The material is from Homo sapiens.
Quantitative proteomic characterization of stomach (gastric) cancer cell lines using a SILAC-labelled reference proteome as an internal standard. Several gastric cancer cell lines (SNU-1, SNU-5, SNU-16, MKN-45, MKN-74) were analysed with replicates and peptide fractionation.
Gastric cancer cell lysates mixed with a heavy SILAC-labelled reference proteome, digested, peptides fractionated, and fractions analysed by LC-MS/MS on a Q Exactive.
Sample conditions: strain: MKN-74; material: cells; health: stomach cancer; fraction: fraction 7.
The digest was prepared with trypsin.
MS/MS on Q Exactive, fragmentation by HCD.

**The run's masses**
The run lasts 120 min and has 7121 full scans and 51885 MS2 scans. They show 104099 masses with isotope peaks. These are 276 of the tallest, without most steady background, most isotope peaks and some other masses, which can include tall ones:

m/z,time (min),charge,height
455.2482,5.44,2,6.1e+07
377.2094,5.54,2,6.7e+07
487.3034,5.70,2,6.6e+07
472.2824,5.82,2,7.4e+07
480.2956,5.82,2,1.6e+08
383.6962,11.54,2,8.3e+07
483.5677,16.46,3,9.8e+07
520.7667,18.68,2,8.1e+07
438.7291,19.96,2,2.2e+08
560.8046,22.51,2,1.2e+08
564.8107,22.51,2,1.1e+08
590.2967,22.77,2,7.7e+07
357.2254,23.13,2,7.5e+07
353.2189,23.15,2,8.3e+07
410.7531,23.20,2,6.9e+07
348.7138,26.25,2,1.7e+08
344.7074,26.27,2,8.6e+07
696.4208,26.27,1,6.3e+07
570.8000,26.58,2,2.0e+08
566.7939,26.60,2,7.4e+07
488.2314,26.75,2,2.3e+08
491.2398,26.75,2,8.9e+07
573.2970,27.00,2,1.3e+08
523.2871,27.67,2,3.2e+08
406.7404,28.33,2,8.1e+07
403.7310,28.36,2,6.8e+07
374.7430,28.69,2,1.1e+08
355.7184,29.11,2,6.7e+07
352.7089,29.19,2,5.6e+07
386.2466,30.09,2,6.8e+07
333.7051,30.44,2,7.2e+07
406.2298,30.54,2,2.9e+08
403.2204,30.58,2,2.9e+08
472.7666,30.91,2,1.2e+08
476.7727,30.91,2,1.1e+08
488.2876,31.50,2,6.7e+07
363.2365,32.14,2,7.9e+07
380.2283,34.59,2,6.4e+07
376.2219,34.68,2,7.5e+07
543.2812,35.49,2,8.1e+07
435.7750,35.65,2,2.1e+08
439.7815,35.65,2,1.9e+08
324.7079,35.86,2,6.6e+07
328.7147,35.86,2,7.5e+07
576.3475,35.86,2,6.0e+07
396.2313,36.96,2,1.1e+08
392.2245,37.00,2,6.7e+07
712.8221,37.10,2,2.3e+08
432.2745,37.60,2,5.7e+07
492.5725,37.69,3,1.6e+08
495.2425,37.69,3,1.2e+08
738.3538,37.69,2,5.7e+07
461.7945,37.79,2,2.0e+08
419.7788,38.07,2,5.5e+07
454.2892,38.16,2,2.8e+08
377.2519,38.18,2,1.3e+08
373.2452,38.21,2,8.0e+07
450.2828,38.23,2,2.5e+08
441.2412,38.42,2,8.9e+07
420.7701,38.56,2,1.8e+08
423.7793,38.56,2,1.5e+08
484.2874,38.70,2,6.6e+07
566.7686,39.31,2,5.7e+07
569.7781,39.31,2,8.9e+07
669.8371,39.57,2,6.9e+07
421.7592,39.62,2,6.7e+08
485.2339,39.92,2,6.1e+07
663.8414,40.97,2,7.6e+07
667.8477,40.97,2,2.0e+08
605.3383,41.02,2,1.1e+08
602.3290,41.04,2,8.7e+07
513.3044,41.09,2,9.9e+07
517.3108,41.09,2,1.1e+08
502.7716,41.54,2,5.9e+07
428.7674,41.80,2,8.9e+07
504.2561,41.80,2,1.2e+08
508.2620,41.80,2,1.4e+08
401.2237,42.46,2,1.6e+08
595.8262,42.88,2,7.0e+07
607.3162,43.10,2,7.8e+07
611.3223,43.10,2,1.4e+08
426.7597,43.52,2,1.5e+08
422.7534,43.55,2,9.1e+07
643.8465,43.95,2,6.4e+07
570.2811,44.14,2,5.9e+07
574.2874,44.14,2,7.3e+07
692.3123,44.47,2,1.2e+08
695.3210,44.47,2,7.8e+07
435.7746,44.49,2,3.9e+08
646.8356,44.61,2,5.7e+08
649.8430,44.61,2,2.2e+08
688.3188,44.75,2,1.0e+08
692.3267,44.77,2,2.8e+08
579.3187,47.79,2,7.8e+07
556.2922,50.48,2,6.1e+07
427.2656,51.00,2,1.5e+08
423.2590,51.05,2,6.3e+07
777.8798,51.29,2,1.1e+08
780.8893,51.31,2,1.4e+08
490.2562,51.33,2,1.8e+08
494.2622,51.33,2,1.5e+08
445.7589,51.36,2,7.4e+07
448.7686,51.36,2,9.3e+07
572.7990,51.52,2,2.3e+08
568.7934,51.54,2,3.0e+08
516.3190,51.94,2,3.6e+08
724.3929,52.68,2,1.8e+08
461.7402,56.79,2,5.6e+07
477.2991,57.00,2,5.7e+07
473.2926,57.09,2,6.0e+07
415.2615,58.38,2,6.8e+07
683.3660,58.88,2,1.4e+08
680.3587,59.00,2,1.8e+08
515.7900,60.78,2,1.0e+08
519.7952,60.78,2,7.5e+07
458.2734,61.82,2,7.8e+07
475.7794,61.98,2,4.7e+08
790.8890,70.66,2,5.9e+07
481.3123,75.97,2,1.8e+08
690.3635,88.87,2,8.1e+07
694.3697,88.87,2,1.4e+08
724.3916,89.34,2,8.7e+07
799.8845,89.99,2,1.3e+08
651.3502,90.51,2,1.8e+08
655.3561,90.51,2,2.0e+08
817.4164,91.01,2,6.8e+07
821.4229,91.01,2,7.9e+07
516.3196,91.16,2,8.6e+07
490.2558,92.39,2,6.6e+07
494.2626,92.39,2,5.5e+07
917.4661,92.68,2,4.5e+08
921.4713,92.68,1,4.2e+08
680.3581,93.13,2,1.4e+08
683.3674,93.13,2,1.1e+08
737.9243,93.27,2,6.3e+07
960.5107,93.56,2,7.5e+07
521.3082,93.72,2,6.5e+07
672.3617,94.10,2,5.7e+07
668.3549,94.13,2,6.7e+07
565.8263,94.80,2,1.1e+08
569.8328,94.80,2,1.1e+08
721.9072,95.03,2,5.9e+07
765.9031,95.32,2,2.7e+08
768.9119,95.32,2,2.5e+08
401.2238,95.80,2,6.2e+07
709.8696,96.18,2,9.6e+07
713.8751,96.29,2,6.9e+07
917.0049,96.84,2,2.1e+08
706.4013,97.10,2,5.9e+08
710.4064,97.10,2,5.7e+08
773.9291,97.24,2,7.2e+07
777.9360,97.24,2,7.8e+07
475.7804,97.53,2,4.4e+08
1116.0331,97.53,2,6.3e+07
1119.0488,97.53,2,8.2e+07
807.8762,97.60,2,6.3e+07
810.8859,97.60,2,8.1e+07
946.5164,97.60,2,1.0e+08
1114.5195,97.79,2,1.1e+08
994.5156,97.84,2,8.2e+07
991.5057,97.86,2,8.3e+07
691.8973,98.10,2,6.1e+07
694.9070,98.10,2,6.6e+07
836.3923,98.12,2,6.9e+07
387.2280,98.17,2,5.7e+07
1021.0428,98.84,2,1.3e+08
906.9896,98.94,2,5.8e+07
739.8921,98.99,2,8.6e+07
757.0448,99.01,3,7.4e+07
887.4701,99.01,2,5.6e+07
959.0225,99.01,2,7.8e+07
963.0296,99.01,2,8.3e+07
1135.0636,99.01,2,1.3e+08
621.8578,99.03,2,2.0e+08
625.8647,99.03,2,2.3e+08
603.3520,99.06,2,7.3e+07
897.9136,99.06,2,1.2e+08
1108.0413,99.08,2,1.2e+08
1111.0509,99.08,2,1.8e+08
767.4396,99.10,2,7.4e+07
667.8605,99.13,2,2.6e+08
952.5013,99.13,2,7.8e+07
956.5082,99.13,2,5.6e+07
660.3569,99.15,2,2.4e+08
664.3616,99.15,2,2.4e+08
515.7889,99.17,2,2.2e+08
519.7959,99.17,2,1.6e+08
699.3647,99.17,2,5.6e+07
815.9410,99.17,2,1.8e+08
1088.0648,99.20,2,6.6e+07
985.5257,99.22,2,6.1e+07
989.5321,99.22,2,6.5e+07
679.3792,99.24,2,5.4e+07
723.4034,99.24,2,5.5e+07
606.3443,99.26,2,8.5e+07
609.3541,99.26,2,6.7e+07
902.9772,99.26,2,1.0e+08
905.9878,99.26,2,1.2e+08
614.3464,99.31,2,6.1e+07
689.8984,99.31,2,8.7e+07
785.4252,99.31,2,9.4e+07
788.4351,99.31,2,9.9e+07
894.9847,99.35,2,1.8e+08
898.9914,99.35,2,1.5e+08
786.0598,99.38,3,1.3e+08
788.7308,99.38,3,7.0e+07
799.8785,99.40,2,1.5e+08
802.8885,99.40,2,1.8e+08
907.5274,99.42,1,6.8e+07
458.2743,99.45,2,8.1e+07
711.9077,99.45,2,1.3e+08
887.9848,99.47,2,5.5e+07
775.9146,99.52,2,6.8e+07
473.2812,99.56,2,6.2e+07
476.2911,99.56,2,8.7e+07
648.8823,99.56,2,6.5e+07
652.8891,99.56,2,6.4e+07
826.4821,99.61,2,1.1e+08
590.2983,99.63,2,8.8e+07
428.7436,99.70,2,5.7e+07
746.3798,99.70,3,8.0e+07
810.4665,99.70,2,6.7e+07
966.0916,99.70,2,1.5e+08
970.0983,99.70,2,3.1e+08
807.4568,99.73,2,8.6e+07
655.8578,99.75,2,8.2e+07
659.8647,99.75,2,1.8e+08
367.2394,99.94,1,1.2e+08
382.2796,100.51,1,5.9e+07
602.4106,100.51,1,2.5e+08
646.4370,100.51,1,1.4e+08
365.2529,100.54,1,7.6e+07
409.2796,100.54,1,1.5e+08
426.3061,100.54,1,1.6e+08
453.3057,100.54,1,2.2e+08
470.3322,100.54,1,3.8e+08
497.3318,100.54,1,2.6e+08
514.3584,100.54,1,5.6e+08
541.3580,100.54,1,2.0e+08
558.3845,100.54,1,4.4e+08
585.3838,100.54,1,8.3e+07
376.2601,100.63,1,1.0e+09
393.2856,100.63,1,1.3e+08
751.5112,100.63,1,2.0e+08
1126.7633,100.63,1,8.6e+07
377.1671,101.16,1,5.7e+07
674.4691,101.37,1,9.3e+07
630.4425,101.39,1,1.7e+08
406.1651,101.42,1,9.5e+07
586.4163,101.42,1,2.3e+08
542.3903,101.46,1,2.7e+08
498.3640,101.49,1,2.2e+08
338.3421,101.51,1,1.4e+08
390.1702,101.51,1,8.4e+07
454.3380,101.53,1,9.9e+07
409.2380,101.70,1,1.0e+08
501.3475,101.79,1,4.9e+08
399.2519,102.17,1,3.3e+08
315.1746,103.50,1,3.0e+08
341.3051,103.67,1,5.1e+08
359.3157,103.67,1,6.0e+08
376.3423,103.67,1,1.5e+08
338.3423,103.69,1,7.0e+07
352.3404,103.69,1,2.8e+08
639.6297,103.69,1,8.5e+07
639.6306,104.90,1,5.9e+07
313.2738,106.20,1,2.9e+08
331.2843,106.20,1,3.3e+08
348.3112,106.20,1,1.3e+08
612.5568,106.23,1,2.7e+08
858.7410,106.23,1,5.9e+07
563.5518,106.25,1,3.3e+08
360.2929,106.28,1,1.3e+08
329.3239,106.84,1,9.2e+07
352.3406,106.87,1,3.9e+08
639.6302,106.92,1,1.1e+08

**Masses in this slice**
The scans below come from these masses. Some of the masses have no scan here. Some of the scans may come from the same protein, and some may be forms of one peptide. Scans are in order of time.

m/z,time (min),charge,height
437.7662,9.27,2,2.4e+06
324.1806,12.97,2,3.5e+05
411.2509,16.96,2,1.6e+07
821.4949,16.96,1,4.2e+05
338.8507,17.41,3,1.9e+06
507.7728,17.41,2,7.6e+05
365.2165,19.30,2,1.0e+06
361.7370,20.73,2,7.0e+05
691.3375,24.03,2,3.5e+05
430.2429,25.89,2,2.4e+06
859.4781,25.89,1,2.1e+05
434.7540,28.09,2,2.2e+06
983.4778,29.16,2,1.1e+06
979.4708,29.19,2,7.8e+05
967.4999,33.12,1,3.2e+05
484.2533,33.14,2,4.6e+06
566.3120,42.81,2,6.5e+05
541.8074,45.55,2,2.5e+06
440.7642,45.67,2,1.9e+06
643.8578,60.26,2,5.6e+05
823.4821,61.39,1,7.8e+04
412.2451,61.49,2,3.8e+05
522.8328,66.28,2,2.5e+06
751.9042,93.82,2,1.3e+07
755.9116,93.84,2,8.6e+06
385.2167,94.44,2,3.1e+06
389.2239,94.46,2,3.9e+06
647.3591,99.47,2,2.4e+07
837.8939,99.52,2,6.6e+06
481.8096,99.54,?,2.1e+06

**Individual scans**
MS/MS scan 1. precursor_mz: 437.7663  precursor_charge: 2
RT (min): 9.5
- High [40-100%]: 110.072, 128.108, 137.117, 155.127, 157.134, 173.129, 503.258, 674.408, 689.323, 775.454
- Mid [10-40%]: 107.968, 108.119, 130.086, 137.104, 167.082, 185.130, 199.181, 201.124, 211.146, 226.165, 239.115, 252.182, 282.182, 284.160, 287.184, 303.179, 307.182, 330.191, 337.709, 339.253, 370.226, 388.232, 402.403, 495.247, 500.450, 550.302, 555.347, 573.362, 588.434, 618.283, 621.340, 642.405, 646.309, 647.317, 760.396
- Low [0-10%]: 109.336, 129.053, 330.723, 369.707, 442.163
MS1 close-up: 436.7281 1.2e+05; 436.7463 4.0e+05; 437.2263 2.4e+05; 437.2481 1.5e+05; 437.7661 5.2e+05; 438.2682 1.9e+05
Putative peptide: VTTHPLAK(+8) (0.99)
Annotated peaks:
m/z 110.072: H immonium
m/z 137.117: y(1)-H2O
m/z 155.127: y(1)
m/z 173.129: a(2)
m/z 201.124: b(2)
m/z 226.165: y(2)
m/z 282.182: internal PLA
m/z 284.160: b(3)-H2O
m/z 287.184: y(5)^2+
m/z 337.709: y(6)^2+
m/z 339.253: y(3)
m/z 388.232: y(7)^2+
m/z 573.362: y(5)
m/z 674.408: y(6)
m/z 775.454: y(7)

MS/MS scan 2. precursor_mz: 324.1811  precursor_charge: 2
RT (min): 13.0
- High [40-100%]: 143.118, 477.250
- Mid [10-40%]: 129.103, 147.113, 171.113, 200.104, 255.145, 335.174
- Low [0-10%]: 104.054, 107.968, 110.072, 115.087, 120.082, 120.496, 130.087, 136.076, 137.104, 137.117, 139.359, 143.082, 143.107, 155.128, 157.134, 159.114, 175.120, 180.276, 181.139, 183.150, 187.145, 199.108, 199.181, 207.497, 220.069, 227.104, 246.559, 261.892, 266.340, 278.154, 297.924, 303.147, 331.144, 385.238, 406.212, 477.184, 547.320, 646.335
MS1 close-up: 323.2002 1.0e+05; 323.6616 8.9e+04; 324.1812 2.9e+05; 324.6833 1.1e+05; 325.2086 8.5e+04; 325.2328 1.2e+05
Putative peptide: GIAAGMK (0.99)
Annotated peaks:
m/z 104.054: M immonium
m/z 115.087: internal AA-CO
m/z 129.103: y(1)-H2O
m/z 130.087: y(1)-NH3
m/z 143.082: internal AA
m/z 143.118: a(2)
m/z 147.113: y(1)
m/z 171.113: b(2)
m/z 200.104: internal AAG
m/z 278.154: y(2)
m/z 331.144: internal AAGM
m/z 335.174: y(3)
m/z 406.212: y(4)
m/z 477.250: y(5)

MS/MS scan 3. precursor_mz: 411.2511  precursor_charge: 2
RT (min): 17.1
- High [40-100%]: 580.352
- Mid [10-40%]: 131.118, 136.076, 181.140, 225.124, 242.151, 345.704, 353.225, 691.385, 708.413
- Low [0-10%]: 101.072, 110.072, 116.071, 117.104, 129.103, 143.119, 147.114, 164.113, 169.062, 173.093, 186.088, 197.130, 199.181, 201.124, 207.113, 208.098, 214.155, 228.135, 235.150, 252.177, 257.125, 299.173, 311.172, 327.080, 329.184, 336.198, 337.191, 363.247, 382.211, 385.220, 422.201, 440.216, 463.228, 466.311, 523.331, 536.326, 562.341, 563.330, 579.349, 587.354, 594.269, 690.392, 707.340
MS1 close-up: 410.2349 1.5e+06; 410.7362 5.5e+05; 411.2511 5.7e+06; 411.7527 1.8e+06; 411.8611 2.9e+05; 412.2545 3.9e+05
Putative peptide: LQGGLTAR(+6) (0.99)
Annotated peaks:
m/z 101.072: Q immonium
m/z 164.113: y(1)-NH3
m/z 173.093: internal TA
m/z 181.140: y(1)
m/z 186.088: internal QG
m/z 214.155: a(2)
m/z 225.124: b(2)-NH3
m/z 228.135: internal GGL
m/z 235.150: y(2)-NH3
m/z 242.151: b(2)
m/z 252.177: y(2)
m/z 299.173: b(3)
m/z 329.184: internal GGLT
m/z 336.198: y(3)-NH3
m/z 345.704: y(7)-H2O^2+
m/z 353.225: y(3)
m/z 466.311: y(4)
m/z 523.331: y(5)
m/z 562.341: y(6)-H2O
m/z 563.330: y(6)-NH3
m/z 580.352: y(6)
m/z 691.385: y(7)-NH3
m/z 708.413: y(7)

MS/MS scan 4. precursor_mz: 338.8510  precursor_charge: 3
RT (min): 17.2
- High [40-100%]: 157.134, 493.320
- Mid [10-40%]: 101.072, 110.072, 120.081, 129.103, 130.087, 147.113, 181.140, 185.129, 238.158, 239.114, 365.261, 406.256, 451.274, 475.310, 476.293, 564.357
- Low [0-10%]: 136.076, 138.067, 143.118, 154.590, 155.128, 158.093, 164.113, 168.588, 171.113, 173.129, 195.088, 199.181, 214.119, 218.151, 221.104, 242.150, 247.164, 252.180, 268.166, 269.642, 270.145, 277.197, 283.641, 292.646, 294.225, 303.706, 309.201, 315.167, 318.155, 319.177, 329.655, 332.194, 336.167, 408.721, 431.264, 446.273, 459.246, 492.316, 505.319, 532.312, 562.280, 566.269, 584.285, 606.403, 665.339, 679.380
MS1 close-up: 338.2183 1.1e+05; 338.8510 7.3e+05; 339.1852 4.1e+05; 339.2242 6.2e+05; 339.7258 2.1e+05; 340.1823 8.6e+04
Putative peptide: PTHFTVNAK (0.99)
Annotated peaks:
m/z 110.072: H immonium
m/z 120.081: F immonium
m/z 129.103: y(1)-H2O
m/z 130.087: y(1)-NH3
m/z 147.113: y(1)
m/z 168.588: b(3)^2+
m/z 171.113: a(2)
m/z 218.151: y(2)
m/z 283.641: b(5)-H2O^2+
m/z 292.646: b(5)^2+
m/z 315.167: y(3)-NH3
m/z 318.155: b(3)-H2O
m/z 332.194: y(3)
m/z 336.167: b(3)
m/z 408.721: y(7)^2+
m/z 431.264: y(4)
m/z 459.246: y(8)^2+
m/z 532.312: y(5)
m/z 566.269: b(5)-H2O
m/z 584.285: b(5)
m/z 665.339: b(6)-H2O
m/z 679.380: y(6)

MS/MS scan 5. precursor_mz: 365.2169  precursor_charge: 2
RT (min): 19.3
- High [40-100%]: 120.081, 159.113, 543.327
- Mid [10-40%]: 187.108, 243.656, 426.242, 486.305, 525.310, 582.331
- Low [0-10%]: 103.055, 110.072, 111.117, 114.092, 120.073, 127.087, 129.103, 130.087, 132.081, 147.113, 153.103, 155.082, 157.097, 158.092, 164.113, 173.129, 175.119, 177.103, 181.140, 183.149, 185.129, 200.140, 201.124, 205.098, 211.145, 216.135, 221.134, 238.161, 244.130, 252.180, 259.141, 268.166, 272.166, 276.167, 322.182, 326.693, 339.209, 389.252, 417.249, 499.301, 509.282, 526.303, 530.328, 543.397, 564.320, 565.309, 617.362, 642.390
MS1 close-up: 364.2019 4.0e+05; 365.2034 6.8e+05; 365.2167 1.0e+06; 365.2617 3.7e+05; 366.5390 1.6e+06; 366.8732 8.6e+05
Putative peptide: SVGPLTR (0.99)
Annotated peaks:
m/z 127.087: internal GP-CO
m/z 129.103: internal VG-CO
m/z 155.082: internal GP
m/z 157.097: internal VG
m/z 158.092: y(1)-NH3
m/z 159.113: a(2)
m/z 175.119: y(1)
m/z 183.149: internal PL-CO
m/z 187.108: b(2)
m/z 211.145: internal PL
m/z 216.135: a(3)
m/z 243.656: y(4)^2+
m/z 244.130: b(3)
m/z 259.141: y(2)-NH3
m/z 268.166: internal GPL
m/z 272.166: y(5)^2+
m/z 276.167: y(2)
m/z 389.252: y(3)
m/z 486.305: y(4)
m/z 525.310: y(5)-H2O
m/z 526.303: y(5)-NH3
m/z 543.327: y(5)
m/z 642.390: y(6)

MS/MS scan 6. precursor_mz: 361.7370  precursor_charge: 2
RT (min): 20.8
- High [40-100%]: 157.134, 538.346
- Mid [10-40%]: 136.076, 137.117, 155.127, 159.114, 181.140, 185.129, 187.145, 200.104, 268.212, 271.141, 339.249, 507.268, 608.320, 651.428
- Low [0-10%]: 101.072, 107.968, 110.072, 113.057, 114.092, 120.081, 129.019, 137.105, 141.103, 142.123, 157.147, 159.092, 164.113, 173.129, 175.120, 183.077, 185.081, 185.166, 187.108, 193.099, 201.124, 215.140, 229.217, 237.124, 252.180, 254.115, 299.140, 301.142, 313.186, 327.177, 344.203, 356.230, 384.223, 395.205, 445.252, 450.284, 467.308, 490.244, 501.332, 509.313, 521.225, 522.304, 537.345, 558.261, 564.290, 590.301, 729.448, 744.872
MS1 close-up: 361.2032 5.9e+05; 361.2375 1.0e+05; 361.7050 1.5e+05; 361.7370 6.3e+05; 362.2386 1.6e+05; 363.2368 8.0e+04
Putative peptide: ALAQALK(+8) (0.70); alternatively ALAQAIK(+8) (0.25)
Annotated peaks (best match):
m/z 101.072: Q immonium
m/z 137.117: y(1)-H2O
m/z 155.127: y(1)
m/z 157.134: a(2)
m/z 185.129: b(2)
m/z 200.104: internal AQ
m/z 268.212: y(2)
m/z 271.141: internal AQA
m/z 313.186: internal LAQ
m/z 339.249: y(3)
m/z 356.230: a(4)
m/z 384.223: b(4)
m/z 450.284: y(4)-NH3
m/z 467.308: y(4)
m/z 538.346: y(5)
m/z 651.428: y(6)

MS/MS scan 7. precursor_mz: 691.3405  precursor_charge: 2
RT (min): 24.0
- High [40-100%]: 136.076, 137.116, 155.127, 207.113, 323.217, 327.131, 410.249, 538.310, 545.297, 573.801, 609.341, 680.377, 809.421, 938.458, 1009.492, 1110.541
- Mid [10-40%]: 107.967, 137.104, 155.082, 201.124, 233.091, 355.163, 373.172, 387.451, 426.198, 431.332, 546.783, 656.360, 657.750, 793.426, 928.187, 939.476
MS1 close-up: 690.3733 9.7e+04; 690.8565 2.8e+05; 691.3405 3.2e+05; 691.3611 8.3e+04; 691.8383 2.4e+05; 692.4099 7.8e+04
Putative peptide: GDVTAEEAAGASPAK(+8) (0.99)
Annotated peaks:
m/z 137.116: y(1)-H2O
m/z 155.127: y(1)
m/z 201.124: internal VT
m/z 323.217: y(3)
m/z 355.163: b(4)-H2O
m/z 373.172: b(4)
m/z 410.249: y(4)
m/z 426.198: b(5)-H2O
m/z 538.310: y(6)
m/z 546.783: y(12)-H2O^2+
m/z 609.341: y(7)
m/z 680.377: y(8)
m/z 809.421: y(9)
m/z 938.458: y(10)
m/z 1009.492: y(11)
m/z 1110.541: y(12)

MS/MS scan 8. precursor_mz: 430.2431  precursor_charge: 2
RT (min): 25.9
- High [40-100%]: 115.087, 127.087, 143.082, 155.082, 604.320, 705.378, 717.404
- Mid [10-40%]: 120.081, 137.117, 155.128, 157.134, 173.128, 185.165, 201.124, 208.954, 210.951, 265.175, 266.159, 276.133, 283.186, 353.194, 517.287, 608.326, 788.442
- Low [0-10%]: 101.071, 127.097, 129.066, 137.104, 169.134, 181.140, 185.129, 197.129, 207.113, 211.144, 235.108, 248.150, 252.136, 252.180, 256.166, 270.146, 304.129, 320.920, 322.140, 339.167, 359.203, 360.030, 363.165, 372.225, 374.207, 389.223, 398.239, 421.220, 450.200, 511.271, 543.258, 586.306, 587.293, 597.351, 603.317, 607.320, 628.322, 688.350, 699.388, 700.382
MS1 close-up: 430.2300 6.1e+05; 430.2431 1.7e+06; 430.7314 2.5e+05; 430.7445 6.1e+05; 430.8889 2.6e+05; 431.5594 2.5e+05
Putative peptide: AALSSFQK(+8) (0.99)
Annotated peaks:
m/z 101.071: Q immonium
m/z 115.087: a(2)
m/z 120.081: F immonium
m/z 137.117: y(1)-H2O
m/z 143.082: b(2)
m/z 155.128: y(1)
m/z 157.134: internal AL-CO
m/z 173.128: internal LS-CO
m/z 185.129: internal AL
m/z 201.124: internal LS
m/z 207.113: internal SF-CO
m/z 235.108: internal SF
m/z 256.166: b(3)
m/z 265.175: y(2)-H2O
m/z 266.159: y(2)-NH3
m/z 276.133: internal FQ
m/z 283.186: y(2)
m/z 304.129: internal SSF-H2O
m/z 322.140: internal SSF
m/z 359.203: y(6)^2+
m/z 363.165: internal SFQ
m/z 450.200: internal SSFQ
m/z 517.287: y(4)
m/z 586.306: y(5)-H2O
m/z 587.293: y(5)-NH3
m/z 604.320: y(5)
m/z 699.388: y(6)-H2O
m/z 700.382: y(6)-NH3
m/z 717.404: y(6)
m/z 788.442: y(7)

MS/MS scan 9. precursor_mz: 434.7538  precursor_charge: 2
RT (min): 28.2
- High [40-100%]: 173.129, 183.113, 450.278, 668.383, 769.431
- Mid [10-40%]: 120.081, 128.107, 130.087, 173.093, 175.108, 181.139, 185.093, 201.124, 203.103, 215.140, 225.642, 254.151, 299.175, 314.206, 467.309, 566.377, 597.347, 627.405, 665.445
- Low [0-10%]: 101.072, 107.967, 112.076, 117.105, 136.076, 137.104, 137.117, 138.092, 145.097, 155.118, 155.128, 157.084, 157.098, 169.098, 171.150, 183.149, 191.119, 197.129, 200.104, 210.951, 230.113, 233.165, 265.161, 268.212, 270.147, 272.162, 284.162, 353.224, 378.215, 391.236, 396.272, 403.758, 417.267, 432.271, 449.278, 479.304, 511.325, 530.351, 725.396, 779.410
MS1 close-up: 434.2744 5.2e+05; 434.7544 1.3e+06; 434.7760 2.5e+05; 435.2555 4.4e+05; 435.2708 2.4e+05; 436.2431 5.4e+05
Putative peptide: VTAFPATR(+6) (0.99)
Annotated peaks:
m/z 120.081: F immonium
m/z 145.097: internal TA-CO
m/z 169.098: internal PA
m/z 173.093: internal TA
m/z 173.129: a(2)
m/z 181.139: y(1)
m/z 183.113: b(2)-H2O
m/z 201.124: b(2)
m/z 225.642: y(4)^2+
m/z 254.151: b(3)-H2O
m/z 265.161: y(2)-NH3
m/z 270.147: internal PAT
m/z 272.162: b(3)
m/z 299.175: y(5)^2+
m/z 353.224: y(3)
m/z 432.271: y(4)-H2O
m/z 450.278: y(4)
m/z 597.347: y(5)
m/z 668.383: y(6)
m/z 769.431: y(7)

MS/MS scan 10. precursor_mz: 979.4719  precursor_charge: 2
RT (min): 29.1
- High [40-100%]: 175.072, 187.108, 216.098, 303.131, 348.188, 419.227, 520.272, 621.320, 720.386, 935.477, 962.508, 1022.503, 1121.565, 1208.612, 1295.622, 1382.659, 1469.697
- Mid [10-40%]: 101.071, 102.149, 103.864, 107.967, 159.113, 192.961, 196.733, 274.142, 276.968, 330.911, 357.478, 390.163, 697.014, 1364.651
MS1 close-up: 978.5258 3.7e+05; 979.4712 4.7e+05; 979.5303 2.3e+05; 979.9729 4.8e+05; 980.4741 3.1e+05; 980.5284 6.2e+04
Putative peptide: SVSSQSSSSVSSQVTTAGSGK (0.99)
Annotated peaks:
m/z 101.071: Q immonium
m/z 159.113: a(2)
m/z 175.072: internal SS
m/z 187.108: b(2)
m/z 216.098: internal SQ
m/z 274.142: b(3)
m/z 303.131: internal SSQ
m/z 348.188: y(4)
m/z 390.163: internal SSQS
m/z 419.227: y(5)
m/z 520.272: y(6)
m/z 621.320: y(7)
m/z 720.386: y(8)
m/z 935.477: y(10)
m/z 1022.503: y(11)
m/z 1121.565: y(12)
m/z 1208.612: y(13)
m/z 1295.622: y(14)
m/z 1364.651: y(15)-H2O
m/z 1382.659: y(15)
m/z 1469.697: y(16)

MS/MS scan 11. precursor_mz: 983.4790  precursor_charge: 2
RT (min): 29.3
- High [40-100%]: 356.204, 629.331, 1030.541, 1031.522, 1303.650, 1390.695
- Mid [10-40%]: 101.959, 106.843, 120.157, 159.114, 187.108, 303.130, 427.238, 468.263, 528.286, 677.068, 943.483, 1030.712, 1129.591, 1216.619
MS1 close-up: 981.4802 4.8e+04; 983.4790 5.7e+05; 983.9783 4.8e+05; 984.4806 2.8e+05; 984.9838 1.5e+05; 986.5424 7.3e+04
Compared with scan 10, the neutral mass is about 8.01 Da heavier. Shared peaks include that scan's b(2). Shifted by that mass: that scan's y(4) to 356.204, y(5) to 427.238, y(6) to 528.286, y(7) to 629.331, y(10) to 943.483.
Putative peptide: SVSSQSSSSVSSQVTTAGSGK(+8) (0.99)
Annotated peaks:
m/z 159.114: a(2)
m/z 187.108: b(2)
m/z 303.130: internal SSQ
m/z 356.204: y(4)
m/z 427.238: y(5)
m/z 528.286: y(6)
m/z 629.331: y(7)
m/z 943.483: y(10)
m/z 1030.541: y(11)
m/z 1129.591: y(12)
m/z 1216.619: y(13)
m/z 1303.650: y(14)
m/z 1390.695: y(15)

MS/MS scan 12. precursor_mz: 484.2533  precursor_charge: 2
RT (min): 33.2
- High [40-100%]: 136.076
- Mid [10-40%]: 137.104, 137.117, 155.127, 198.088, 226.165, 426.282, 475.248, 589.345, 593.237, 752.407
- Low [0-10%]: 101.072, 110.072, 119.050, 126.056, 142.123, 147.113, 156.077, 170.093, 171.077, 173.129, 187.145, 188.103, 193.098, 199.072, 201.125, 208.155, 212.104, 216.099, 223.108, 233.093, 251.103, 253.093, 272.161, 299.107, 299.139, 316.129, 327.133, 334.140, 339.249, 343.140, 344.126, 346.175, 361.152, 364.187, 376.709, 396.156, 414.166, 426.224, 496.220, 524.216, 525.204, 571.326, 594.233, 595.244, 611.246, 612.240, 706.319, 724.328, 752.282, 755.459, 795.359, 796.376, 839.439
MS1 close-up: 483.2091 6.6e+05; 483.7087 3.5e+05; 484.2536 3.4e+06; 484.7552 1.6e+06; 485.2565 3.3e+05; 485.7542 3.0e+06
Putative peptide: QSYYSIAK(+8) (0.99)
Annotated peaks:
m/z 101.072: a(1)
m/z 136.076: Y immonium
m/z 137.117: y(1)-H2O
m/z 155.127: y(1)
m/z 173.129: internal SI-CO
m/z 188.103: a(2)
m/z 198.088: b(2)-H2O
m/z 199.072: b(2)-NH3
m/z 201.125: internal SI
m/z 208.155: y(2)-H2O
m/z 216.099: b(2)
m/z 223.108: internal SY-CO
m/z 226.165: y(2)
m/z 233.093: internal SY-H2O
m/z 251.103: internal SY
m/z 272.161: internal SIA
m/z 299.139: internal YY-CO
m/z 327.133: internal YY
m/z 339.249: y(3)
m/z 346.175: internal YSI-H2O
m/z 361.152: b(3)-H2O
m/z 364.187: internal YSI
m/z 376.709: y(6)^2+
m/z 396.156: internal SYY-H2O
m/z 414.166: internal SYY
m/z 426.282: y(4)
m/z 475.248: precursor-H2O^2+
m/z 524.216: b(4)-H2O
m/z 525.204: b(4)-NH3
m/z 589.345: y(5)
m/z 611.246: b(5)-H2O
m/z 724.328: b(6)-H2O
m/z 752.407: y(6)
m/z 839.439: y(7)

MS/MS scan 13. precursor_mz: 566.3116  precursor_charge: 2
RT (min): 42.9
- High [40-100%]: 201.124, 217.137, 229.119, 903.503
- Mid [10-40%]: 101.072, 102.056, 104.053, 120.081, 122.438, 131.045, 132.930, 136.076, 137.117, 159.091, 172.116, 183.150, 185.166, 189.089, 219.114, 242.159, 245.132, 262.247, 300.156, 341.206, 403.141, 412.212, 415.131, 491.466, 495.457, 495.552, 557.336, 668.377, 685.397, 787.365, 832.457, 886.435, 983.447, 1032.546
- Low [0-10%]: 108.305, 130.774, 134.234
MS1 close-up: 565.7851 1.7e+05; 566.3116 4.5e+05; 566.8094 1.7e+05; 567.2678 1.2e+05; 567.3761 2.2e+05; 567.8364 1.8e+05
Putative peptide: VEAFQTTISK(+8) (0.99)
Annotated peaks:
m/z 101.072: Q immonium
m/z 102.056: E immonium
m/z 120.081: F immonium
m/z 137.117: y(1)-H2O
m/z 201.124: a(2)
m/z 219.114: internal AF
m/z 229.119: b(2)
m/z 242.159: y(2)
m/z 300.156: b(3)
m/z 557.336: y(5)
m/z 668.377: y(6)-NH3
m/z 685.397: y(6)
m/z 832.457: y(7)
m/z 903.503: y(8)
m/z 1032.546: y(9)

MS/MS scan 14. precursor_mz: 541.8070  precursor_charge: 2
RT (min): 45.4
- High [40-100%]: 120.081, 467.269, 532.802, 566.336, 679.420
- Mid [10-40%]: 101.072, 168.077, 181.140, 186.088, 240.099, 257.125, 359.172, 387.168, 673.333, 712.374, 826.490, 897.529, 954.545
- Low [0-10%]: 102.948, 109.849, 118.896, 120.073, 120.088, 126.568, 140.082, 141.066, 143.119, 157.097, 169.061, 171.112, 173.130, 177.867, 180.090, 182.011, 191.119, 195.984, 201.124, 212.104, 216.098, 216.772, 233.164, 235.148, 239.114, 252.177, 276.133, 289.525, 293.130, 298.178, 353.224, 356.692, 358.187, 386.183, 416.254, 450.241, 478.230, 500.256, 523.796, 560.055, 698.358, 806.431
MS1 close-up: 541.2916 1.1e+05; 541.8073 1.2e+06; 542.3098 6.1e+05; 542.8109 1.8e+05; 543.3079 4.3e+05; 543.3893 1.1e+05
Putative peptide: QGAFLVNTAR(+6) (0.99)
Annotated peaks:
m/z 101.072: a(1)
m/z 120.081: F immonium
m/z 168.077: b(2)-H2O
m/z 169.061: b(2)-NH3
m/z 181.140: y(1)
m/z 186.088: b(2)
m/z 216.098: internal NT
m/z 235.148: y(2)-NH3
m/z 239.114: b(3)-H2O
m/z 240.099: b(3)-NH3
m/z 252.177: y(2)
m/z 257.125: b(3)
m/z 276.133: internal GAF
m/z 353.224: y(3)
m/z 386.183: b(4)-H2O
m/z 387.168: b(4)-NH3
m/z 450.241: y(4)-NH3
m/z 467.269: y(4)
m/z 500.256: b(5)-NH3
m/z 532.802: precursor-H2O^2+
m/z 566.336: y(5)
m/z 679.420: y(6)
m/z 712.374: b(7)-H2O
m/z 826.490: y(7)
m/z 897.529: y(8)
m/z 954.545: y(9)

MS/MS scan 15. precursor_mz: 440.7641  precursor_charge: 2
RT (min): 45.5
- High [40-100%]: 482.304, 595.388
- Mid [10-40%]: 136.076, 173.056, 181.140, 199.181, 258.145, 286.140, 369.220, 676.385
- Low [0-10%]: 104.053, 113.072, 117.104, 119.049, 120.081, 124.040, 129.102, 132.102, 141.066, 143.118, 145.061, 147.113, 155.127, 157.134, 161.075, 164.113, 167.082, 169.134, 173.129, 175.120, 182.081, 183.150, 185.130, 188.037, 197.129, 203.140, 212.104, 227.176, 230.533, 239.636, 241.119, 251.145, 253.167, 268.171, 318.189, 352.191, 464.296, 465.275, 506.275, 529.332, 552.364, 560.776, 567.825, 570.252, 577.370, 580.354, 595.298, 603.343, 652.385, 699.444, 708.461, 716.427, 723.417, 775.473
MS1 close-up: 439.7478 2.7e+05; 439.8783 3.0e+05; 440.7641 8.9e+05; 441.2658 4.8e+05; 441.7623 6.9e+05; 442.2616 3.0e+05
Putative peptide: DGLILTSR(+6) (0.99)
Annotated peaks:
m/z 145.061: a(2)
m/z 164.113: y(1)-NH3
m/z 173.056: b(2)
m/z 181.140: y(1)
m/z 199.181: internal LI-CO
m/z 227.176: internal LI
m/z 251.145: y(2)-NH3
m/z 258.145: a(3)
m/z 268.171: y(2)
m/z 286.140: b(3)
m/z 352.191: y(3)-NH3
m/z 369.220: y(3)
m/z 464.296: y(4)-H2O
m/z 465.275: y(4)-NH3
m/z 482.304: y(4)
m/z 595.388: y(5)

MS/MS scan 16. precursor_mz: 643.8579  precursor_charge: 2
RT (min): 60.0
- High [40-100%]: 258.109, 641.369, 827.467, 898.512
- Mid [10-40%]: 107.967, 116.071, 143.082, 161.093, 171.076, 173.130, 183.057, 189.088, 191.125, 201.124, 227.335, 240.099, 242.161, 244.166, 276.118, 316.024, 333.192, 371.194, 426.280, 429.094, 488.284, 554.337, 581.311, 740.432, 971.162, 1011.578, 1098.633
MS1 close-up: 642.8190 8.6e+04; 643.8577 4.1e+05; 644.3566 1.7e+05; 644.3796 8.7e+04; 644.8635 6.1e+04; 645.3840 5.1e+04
Putative peptide: STSLASVSQLASK(+8) (0.99)
Annotated peaks:
m/z 161.093: a(2)
m/z 171.076: b(2)-H2O
m/z 173.130: internal SL-CO
m/z 189.088: b(2)
m/z 201.124: internal SL
m/z 242.161: y(2)
m/z 258.109: b(3)-H2O
m/z 276.118: b(3)
m/z 371.194: b(4)-H2O
m/z 426.280: y(4)
m/z 554.337: y(5)
m/z 641.369: y(6)
m/z 740.432: y(7)
m/z 827.467: y(8)
m/z 898.512: y(9)
m/z 1011.578: y(10)
m/z 1098.633: y(11)

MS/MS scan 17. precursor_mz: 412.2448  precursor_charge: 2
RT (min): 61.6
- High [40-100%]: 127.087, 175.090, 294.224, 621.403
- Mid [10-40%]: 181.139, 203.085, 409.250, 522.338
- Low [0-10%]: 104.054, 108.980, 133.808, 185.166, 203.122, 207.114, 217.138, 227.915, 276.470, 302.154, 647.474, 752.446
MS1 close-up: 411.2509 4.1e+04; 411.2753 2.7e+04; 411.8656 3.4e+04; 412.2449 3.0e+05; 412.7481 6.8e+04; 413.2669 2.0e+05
Putative peptide: AMVLDLR(+6) (0.99)
Annotated peaks:
m/z 104.054: M immonium
m/z 175.090: a(2)
m/z 181.139: y(1)
m/z 203.085: b(2)
m/z 294.224: y(2)
m/z 302.154: b(3)
m/z 409.250: y(3)
m/z 522.338: y(4)
m/z 621.403: y(5)
m/z 752.446: y(6)

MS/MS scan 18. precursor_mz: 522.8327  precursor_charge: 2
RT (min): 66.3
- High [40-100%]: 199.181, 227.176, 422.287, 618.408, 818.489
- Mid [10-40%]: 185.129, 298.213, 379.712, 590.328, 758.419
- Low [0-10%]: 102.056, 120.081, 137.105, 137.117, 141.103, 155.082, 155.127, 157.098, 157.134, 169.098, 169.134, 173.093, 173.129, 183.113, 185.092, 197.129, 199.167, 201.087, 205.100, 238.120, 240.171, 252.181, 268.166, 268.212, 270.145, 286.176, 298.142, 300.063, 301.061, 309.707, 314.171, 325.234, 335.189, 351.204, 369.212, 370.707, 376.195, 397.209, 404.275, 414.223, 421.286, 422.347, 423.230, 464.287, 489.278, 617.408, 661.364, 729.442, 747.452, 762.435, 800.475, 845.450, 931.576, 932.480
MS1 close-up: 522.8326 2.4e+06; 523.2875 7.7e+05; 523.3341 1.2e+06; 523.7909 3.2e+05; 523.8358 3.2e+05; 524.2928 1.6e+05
Putative peptide: LLAEPVPGIK(+8) (0.99)
Annotated peaks:
m/z 102.056: E immonium
m/z 137.117: y(1)-H2O
m/z 155.082: internal PG
m/z 155.127: y(1)
m/z 157.134: internal LA-CO
m/z 169.134: internal PV-CO
m/z 173.093: internal AE-CO
m/z 185.129: internal LA
m/z 197.129: internal PV
m/z 199.181: a(2)
m/z 201.087: internal AE
m/z 227.176: b(2)
m/z 268.166: internal PGI
m/z 268.212: y(2)
m/z 298.142: internal AEP
m/z 298.213: b(3)
m/z 309.707: y(6)^2+
m/z 314.171: internal LAE
m/z 325.234: y(3)
m/z 351.204: internal PVPG
m/z 397.209: internal AEPV
m/z 404.275: y(4)-H2O
m/z 422.287: y(4)
m/z 464.287: internal PVPGI
m/z 618.408: y(6)
m/z 729.442: y(7)-H2O
m/z 747.452: y(7)
m/z 800.475: y(8)-H2O
m/z 818.489: y(8)
m/z 931.576: y(9)

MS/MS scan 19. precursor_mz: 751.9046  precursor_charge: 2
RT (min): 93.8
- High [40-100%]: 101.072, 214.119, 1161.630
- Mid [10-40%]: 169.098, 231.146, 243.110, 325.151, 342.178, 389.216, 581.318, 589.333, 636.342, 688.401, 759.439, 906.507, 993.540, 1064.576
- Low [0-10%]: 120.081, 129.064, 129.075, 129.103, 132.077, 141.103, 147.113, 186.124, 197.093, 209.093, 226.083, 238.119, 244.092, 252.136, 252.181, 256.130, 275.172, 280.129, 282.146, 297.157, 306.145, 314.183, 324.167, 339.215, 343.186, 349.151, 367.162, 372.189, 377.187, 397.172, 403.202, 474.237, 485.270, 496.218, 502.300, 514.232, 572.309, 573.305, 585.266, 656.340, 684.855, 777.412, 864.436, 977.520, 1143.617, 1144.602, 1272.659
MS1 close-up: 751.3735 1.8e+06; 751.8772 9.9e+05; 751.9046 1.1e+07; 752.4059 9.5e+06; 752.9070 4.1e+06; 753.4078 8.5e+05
Putative peptide: VNQPASFAVSLNGAK (0.99)
Annotated peaks:
m/z 101.072: Q immonium
m/z 120.081: F immonium
m/z 129.103: y(1)-H2O
m/z 141.103: internal PA-CO
m/z 147.113: y(1)
m/z 169.098: internal PA
m/z 186.124: a(2)
m/z 197.093: b(2)-NH3
m/z 214.119: b(2)
m/z 238.119: internal PAS-H2O
m/z 243.110: internal NQ
m/z 256.130: internal PAS
m/z 275.172: y(3)
m/z 297.157: internal QPA
m/z 306.145: internal ASF
m/z 314.183: a(3)
m/z 324.167: b(3)-H2O
m/z 325.151: b(3)-NH3
m/z 342.178: b(3)
m/z 372.189: y(4)-NH3
m/z 389.216: y(4)
m/z 403.202: internal PASF
m/z 474.237: internal PASFA
m/z 485.270: y(5)-NH3
m/z 502.300: y(5)
m/z 572.309: y(6)-NH3
m/z 573.305: internal PASFAV
m/z 581.318: y(12)^2+
m/z 589.333: y(6)
m/z 636.342: y(13)-H2O^2+
m/z 688.401: y(7)
m/z 759.439: y(8)
m/z 906.507: y(9)
m/z 993.540: y(10)
m/z 1064.576: y(11)
m/z 1143.617: y(12)-H2O
m/z 1144.602: y(12)-NH3
m/z 1161.630: y(12)
m/z 1272.659: y(13)-NH3

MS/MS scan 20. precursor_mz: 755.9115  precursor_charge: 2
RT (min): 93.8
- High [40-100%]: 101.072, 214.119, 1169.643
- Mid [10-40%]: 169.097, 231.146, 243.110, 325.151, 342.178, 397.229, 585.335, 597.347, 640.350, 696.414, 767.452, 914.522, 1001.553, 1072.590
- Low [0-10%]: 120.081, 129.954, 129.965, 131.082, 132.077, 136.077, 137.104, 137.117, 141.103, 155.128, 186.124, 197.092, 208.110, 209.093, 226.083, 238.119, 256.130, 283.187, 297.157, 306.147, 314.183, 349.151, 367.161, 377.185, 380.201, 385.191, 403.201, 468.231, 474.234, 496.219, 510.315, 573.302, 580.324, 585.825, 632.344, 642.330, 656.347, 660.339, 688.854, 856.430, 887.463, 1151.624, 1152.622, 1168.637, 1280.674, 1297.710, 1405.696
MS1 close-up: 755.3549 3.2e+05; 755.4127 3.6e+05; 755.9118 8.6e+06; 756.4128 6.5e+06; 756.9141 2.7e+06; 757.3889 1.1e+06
Relative to scan 19, the neutral mass is about 8.01 Da heavier. Shared peaks include scan 19's b(2) and b(3). Moved by the same mass: that scan's y(1) to 155.128, y(3) to 283.187, y(4) to 397.229, y(5) to 510.315, y(6) to 597.347.
Putative peptide: VNQPASFAVSLNGAK(+8) (0.99)
Annotated peaks:
m/z 101.072: Q immonium
m/z 120.081: F immonium
m/z 137.117: y(1)-H2O
m/z 141.103: internal PA-CO
m/z 155.128: y(1)
m/z 169.097: internal PA
m/z 186.124: a(2)
m/z 197.092: b(2)-NH3
m/z 214.119: b(2)
m/z 238.119: internal PAS-H2O
m/z 243.110: internal NQ
m/z 256.130: internal PAS
m/z 283.187: y(3)
m/z 297.157: internal QPA
m/z 306.147: internal ASF
m/z 314.183: a(3)
m/z 325.151: b(3)-NH3
m/z 342.178: b(3)
m/z 377.185: internal ASFA
m/z 380.201: y(4)-NH3
m/z 397.229: y(4)
m/z 403.201: internal PASF
m/z 474.234: internal PASFA
m/z 510.315: y(5)
m/z 573.302: internal PASFAV
m/z 580.324: y(6)-NH3
m/z 597.347: y(6)
m/z 640.350: y(13)-H2O^2+
m/z 696.414: y(7)
m/z 767.452: y(8)
m/z 914.522: y(9)
m/z 1001.553: y(10)
m/z 1072.590: y(11)
m/z 1151.624: y(12)-H2O
m/z 1152.622: y(12)-NH3
m/z 1169.643: y(12)
m/z 1280.674: y(13)-NH3
m/z 1297.710: y(13)

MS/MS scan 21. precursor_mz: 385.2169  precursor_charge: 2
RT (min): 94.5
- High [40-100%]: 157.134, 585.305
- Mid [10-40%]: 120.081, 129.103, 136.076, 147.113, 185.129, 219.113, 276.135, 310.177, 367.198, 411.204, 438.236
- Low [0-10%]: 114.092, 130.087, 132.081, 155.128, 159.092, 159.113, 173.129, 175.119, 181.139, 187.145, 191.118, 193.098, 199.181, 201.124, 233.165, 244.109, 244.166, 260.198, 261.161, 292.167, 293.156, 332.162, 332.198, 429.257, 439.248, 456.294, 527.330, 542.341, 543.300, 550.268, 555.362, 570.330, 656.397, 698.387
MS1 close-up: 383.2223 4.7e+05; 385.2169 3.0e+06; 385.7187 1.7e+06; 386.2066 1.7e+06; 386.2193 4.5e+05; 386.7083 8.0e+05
Putative peptide: AIFAGYK (0.99)
Annotated peaks:
m/z 120.081: F immonium
m/z 129.103: y(1)-H2O
m/z 130.087: y(1)-NH3
m/z 136.076: Y immonium
m/z 147.113: y(1)
m/z 157.134: a(2)
m/z 185.129: b(2)
m/z 191.118: internal FA-CO
m/z 219.113: internal FA
m/z 233.165: internal IF-CO
m/z 261.161: internal IF
m/z 276.135: internal FAG
m/z 292.167: y(2)-H2O
m/z 293.156: y(5)^2+
m/z 310.177: y(2)
m/z 332.198: b(3)
m/z 367.198: y(3)
m/z 438.236: y(4)
m/z 585.305: y(5)
m/z 698.387: y(6)

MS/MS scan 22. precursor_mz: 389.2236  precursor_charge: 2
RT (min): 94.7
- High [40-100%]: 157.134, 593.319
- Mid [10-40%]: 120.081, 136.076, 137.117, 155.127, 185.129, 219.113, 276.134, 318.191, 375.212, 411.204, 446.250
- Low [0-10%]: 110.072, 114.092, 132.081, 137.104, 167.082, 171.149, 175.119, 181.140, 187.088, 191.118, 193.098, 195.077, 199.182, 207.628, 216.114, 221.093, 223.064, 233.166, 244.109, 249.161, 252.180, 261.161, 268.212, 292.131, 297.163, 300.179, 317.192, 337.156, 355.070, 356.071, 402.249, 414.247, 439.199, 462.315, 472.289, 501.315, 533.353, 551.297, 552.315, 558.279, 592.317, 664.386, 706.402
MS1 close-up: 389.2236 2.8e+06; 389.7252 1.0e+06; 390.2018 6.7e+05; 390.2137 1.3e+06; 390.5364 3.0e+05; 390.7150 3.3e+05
Compared with scan 21, the neutral mass is about 8.01 Da heavier. Recurring here: scan 21's b(2). Shifted by that mass: that scan's y(1) to 155.127, y(2) to 318.191, y(3) to 375.212, y(4) to 446.250, y(5) to 593.319.
Putative peptide: AIFAGYK(+8) (0.99)
Annotated peaks:
m/z 120.081: F immonium
m/z 136.076: Y immonium
m/z 137.117: y(1)-H2O
m/z 155.127: y(1)
m/z 157.134: a(2)
m/z 185.129: b(2)
m/z 191.118: internal FA-CO
m/z 193.098: internal GY-CO
m/z 219.113: internal FA
m/z 221.093: internal GY
m/z 233.166: internal IF-CO
m/z 261.161: internal IF
m/z 276.134: internal FAG
m/z 292.131: internal AGY
m/z 297.163: y(5)^2+
m/z 300.179: y(2)-H2O
m/z 318.191: y(2)
m/z 375.212: y(3)
m/z 439.199: internal FAGY
m/z 446.250: y(4)
m/z 593.319: y(5)
m/z 706.402: y(6)

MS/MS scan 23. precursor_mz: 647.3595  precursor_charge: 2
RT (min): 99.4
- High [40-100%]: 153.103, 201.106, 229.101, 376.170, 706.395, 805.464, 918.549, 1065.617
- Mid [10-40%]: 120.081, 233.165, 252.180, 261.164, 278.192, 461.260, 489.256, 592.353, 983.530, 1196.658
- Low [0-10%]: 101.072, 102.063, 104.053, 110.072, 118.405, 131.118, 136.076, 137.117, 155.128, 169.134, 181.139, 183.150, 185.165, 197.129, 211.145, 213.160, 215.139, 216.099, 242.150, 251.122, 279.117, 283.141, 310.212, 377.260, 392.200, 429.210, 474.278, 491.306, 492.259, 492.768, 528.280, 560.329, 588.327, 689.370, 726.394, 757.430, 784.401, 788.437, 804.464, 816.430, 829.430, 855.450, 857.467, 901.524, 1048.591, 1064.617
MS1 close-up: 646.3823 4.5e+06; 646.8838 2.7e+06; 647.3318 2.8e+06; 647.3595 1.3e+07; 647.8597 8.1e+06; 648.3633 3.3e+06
Putative peptide: PMFIVNTNVPR(+6) (0.99)
Annotated peaks:
m/z 104.053: M immonium
m/z 120.081: F immonium
m/z 169.134: internal VP-CO
m/z 181.139: y(1)
m/z 185.165: internal IV-CO
m/z 197.129: internal VP
m/z 201.106: a(2)
m/z 213.160: internal IV
m/z 216.099: internal NT
m/z 229.101: b(2)
m/z 251.122: internal MF-CO
m/z 261.164: y(2)-NH3
m/z 278.192: y(2)
m/z 279.117: internal MF
m/z 376.170: b(3)
m/z 377.260: y(3)
m/z 392.200: internal MFI
m/z 429.210: internal VNTN
m/z 461.260: a(4)
m/z 474.278: y(4)-NH3
m/z 489.256: b(4)
m/z 491.306: y(4)
m/z 560.329: a(5)
m/z 588.327: b(5)
m/z 592.353: y(5)
m/z 689.370: y(6)-NH3
m/z 706.395: y(6)
m/z 788.437: y(7)-NH3
m/z 805.464: y(7)
m/z 901.524: y(8)-NH3
m/z 918.549: y(8)
m/z 1048.591: y(9)-NH3
m/z 1065.617: y(9)
m/z 1196.658: y(10)

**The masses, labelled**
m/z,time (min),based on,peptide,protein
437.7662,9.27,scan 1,VTTHPLAK(+8),PARK7
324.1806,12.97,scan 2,GIAAGMK,EPHA2 (or a close relative)
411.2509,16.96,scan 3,LQGGLTAR(+6),LGALS4
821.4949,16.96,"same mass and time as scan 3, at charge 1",LQGGLTAR(+6),LGALS4
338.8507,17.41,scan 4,PTHFTVNAK,FLNA
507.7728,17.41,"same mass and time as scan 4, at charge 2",PTHFTVNAK,FLNA
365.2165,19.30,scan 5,SVGPLTR,EPHA2
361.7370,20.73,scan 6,ALAQALK(+8) (I or L uncertain),CTBP1 (or a close relative)
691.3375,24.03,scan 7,GDVTAEEAAGASPAK(+8),MARCKSL1
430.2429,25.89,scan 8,AALSSFQK(+8),COPS2
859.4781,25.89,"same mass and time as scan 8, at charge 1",AALSSFQK(+8),COPS2
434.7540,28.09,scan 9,VTAFPATR(+6),EMC1
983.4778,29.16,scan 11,SVSSQSSSSVSSQVTTAGSGK(+8),CDKN2AIP
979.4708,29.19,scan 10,SVSSQSSSSVSSQVTTAGSGK,CDKN2AIP
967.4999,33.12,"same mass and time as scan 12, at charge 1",QSYYSIAK(+8),CAND1
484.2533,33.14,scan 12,QSYYSIAK(+8),CAND1
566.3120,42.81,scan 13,VEAFQTTISK(+8),PSME2
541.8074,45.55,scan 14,QGAFLVNTAR(+6),CTBP1
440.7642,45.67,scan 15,DGLILTSR(+6),PARK7
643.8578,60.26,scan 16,STSLASVSQLASK(+8),CDKN2AIP
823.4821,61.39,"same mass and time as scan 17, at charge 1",AMVLDLR(+6),PSME2
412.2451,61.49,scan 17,AMVLDLR(+6),PSME2
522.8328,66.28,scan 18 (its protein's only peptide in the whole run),LLAEPVPGIK(+8),UBE2N (or a close relative) (rests on one peptide)
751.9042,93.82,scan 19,VNQPASFAVSLNGAK,FLNA
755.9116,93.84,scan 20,VNQPASFAVSLNGAK(+8),FLNA
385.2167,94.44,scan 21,AIFAGYK,RPL35A
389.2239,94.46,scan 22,AIFAGYK(+8),RPL35A
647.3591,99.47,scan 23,PMFIVNTNVPR(+6),MIF
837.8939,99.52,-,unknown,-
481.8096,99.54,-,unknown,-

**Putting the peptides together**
- Scans 1 and 15: 2 peptides of Parkinson disease protein 7 (PARK7, Q99497). These scans cover residues 123-130 and 149-156 of its 189 residues.
- Scans 2 and 5: 2 peptides of Ephrin type-A receptor 2 (EPHA2, P29317). These scans cover residues 169-175 and 722-728 of its 976 residues. 1 of the peptides could also come from a close relative.
- Scans 4, 19 and 20: 2 peptides of Filamin-A (FLNA, P21333). These scans cover residues 892-900 and 2347-2361 of its 2647 residues.
- Scans 6 and 14: 2 peptides of C-terminal-binding protein 1 (CTBP1, Q13363). These scans cover residues 257-266 and 274-280 of its 440 residues. 1 of the peptides could also come from a close relative.
- Scans 10, 11 and 16: 2 peptides of CDKN2A-interacting protein (CDKN2AIP, Q9NXV6). These scans cover residues 209-229 and 387-399 of its 580 residues.
- Scans 13 and 17: 2 peptides of Proteasome activator complex subunit 2 (PSME2, Q9UL46). These scans cover residues 157-166 and 204-210 of its 239 residues.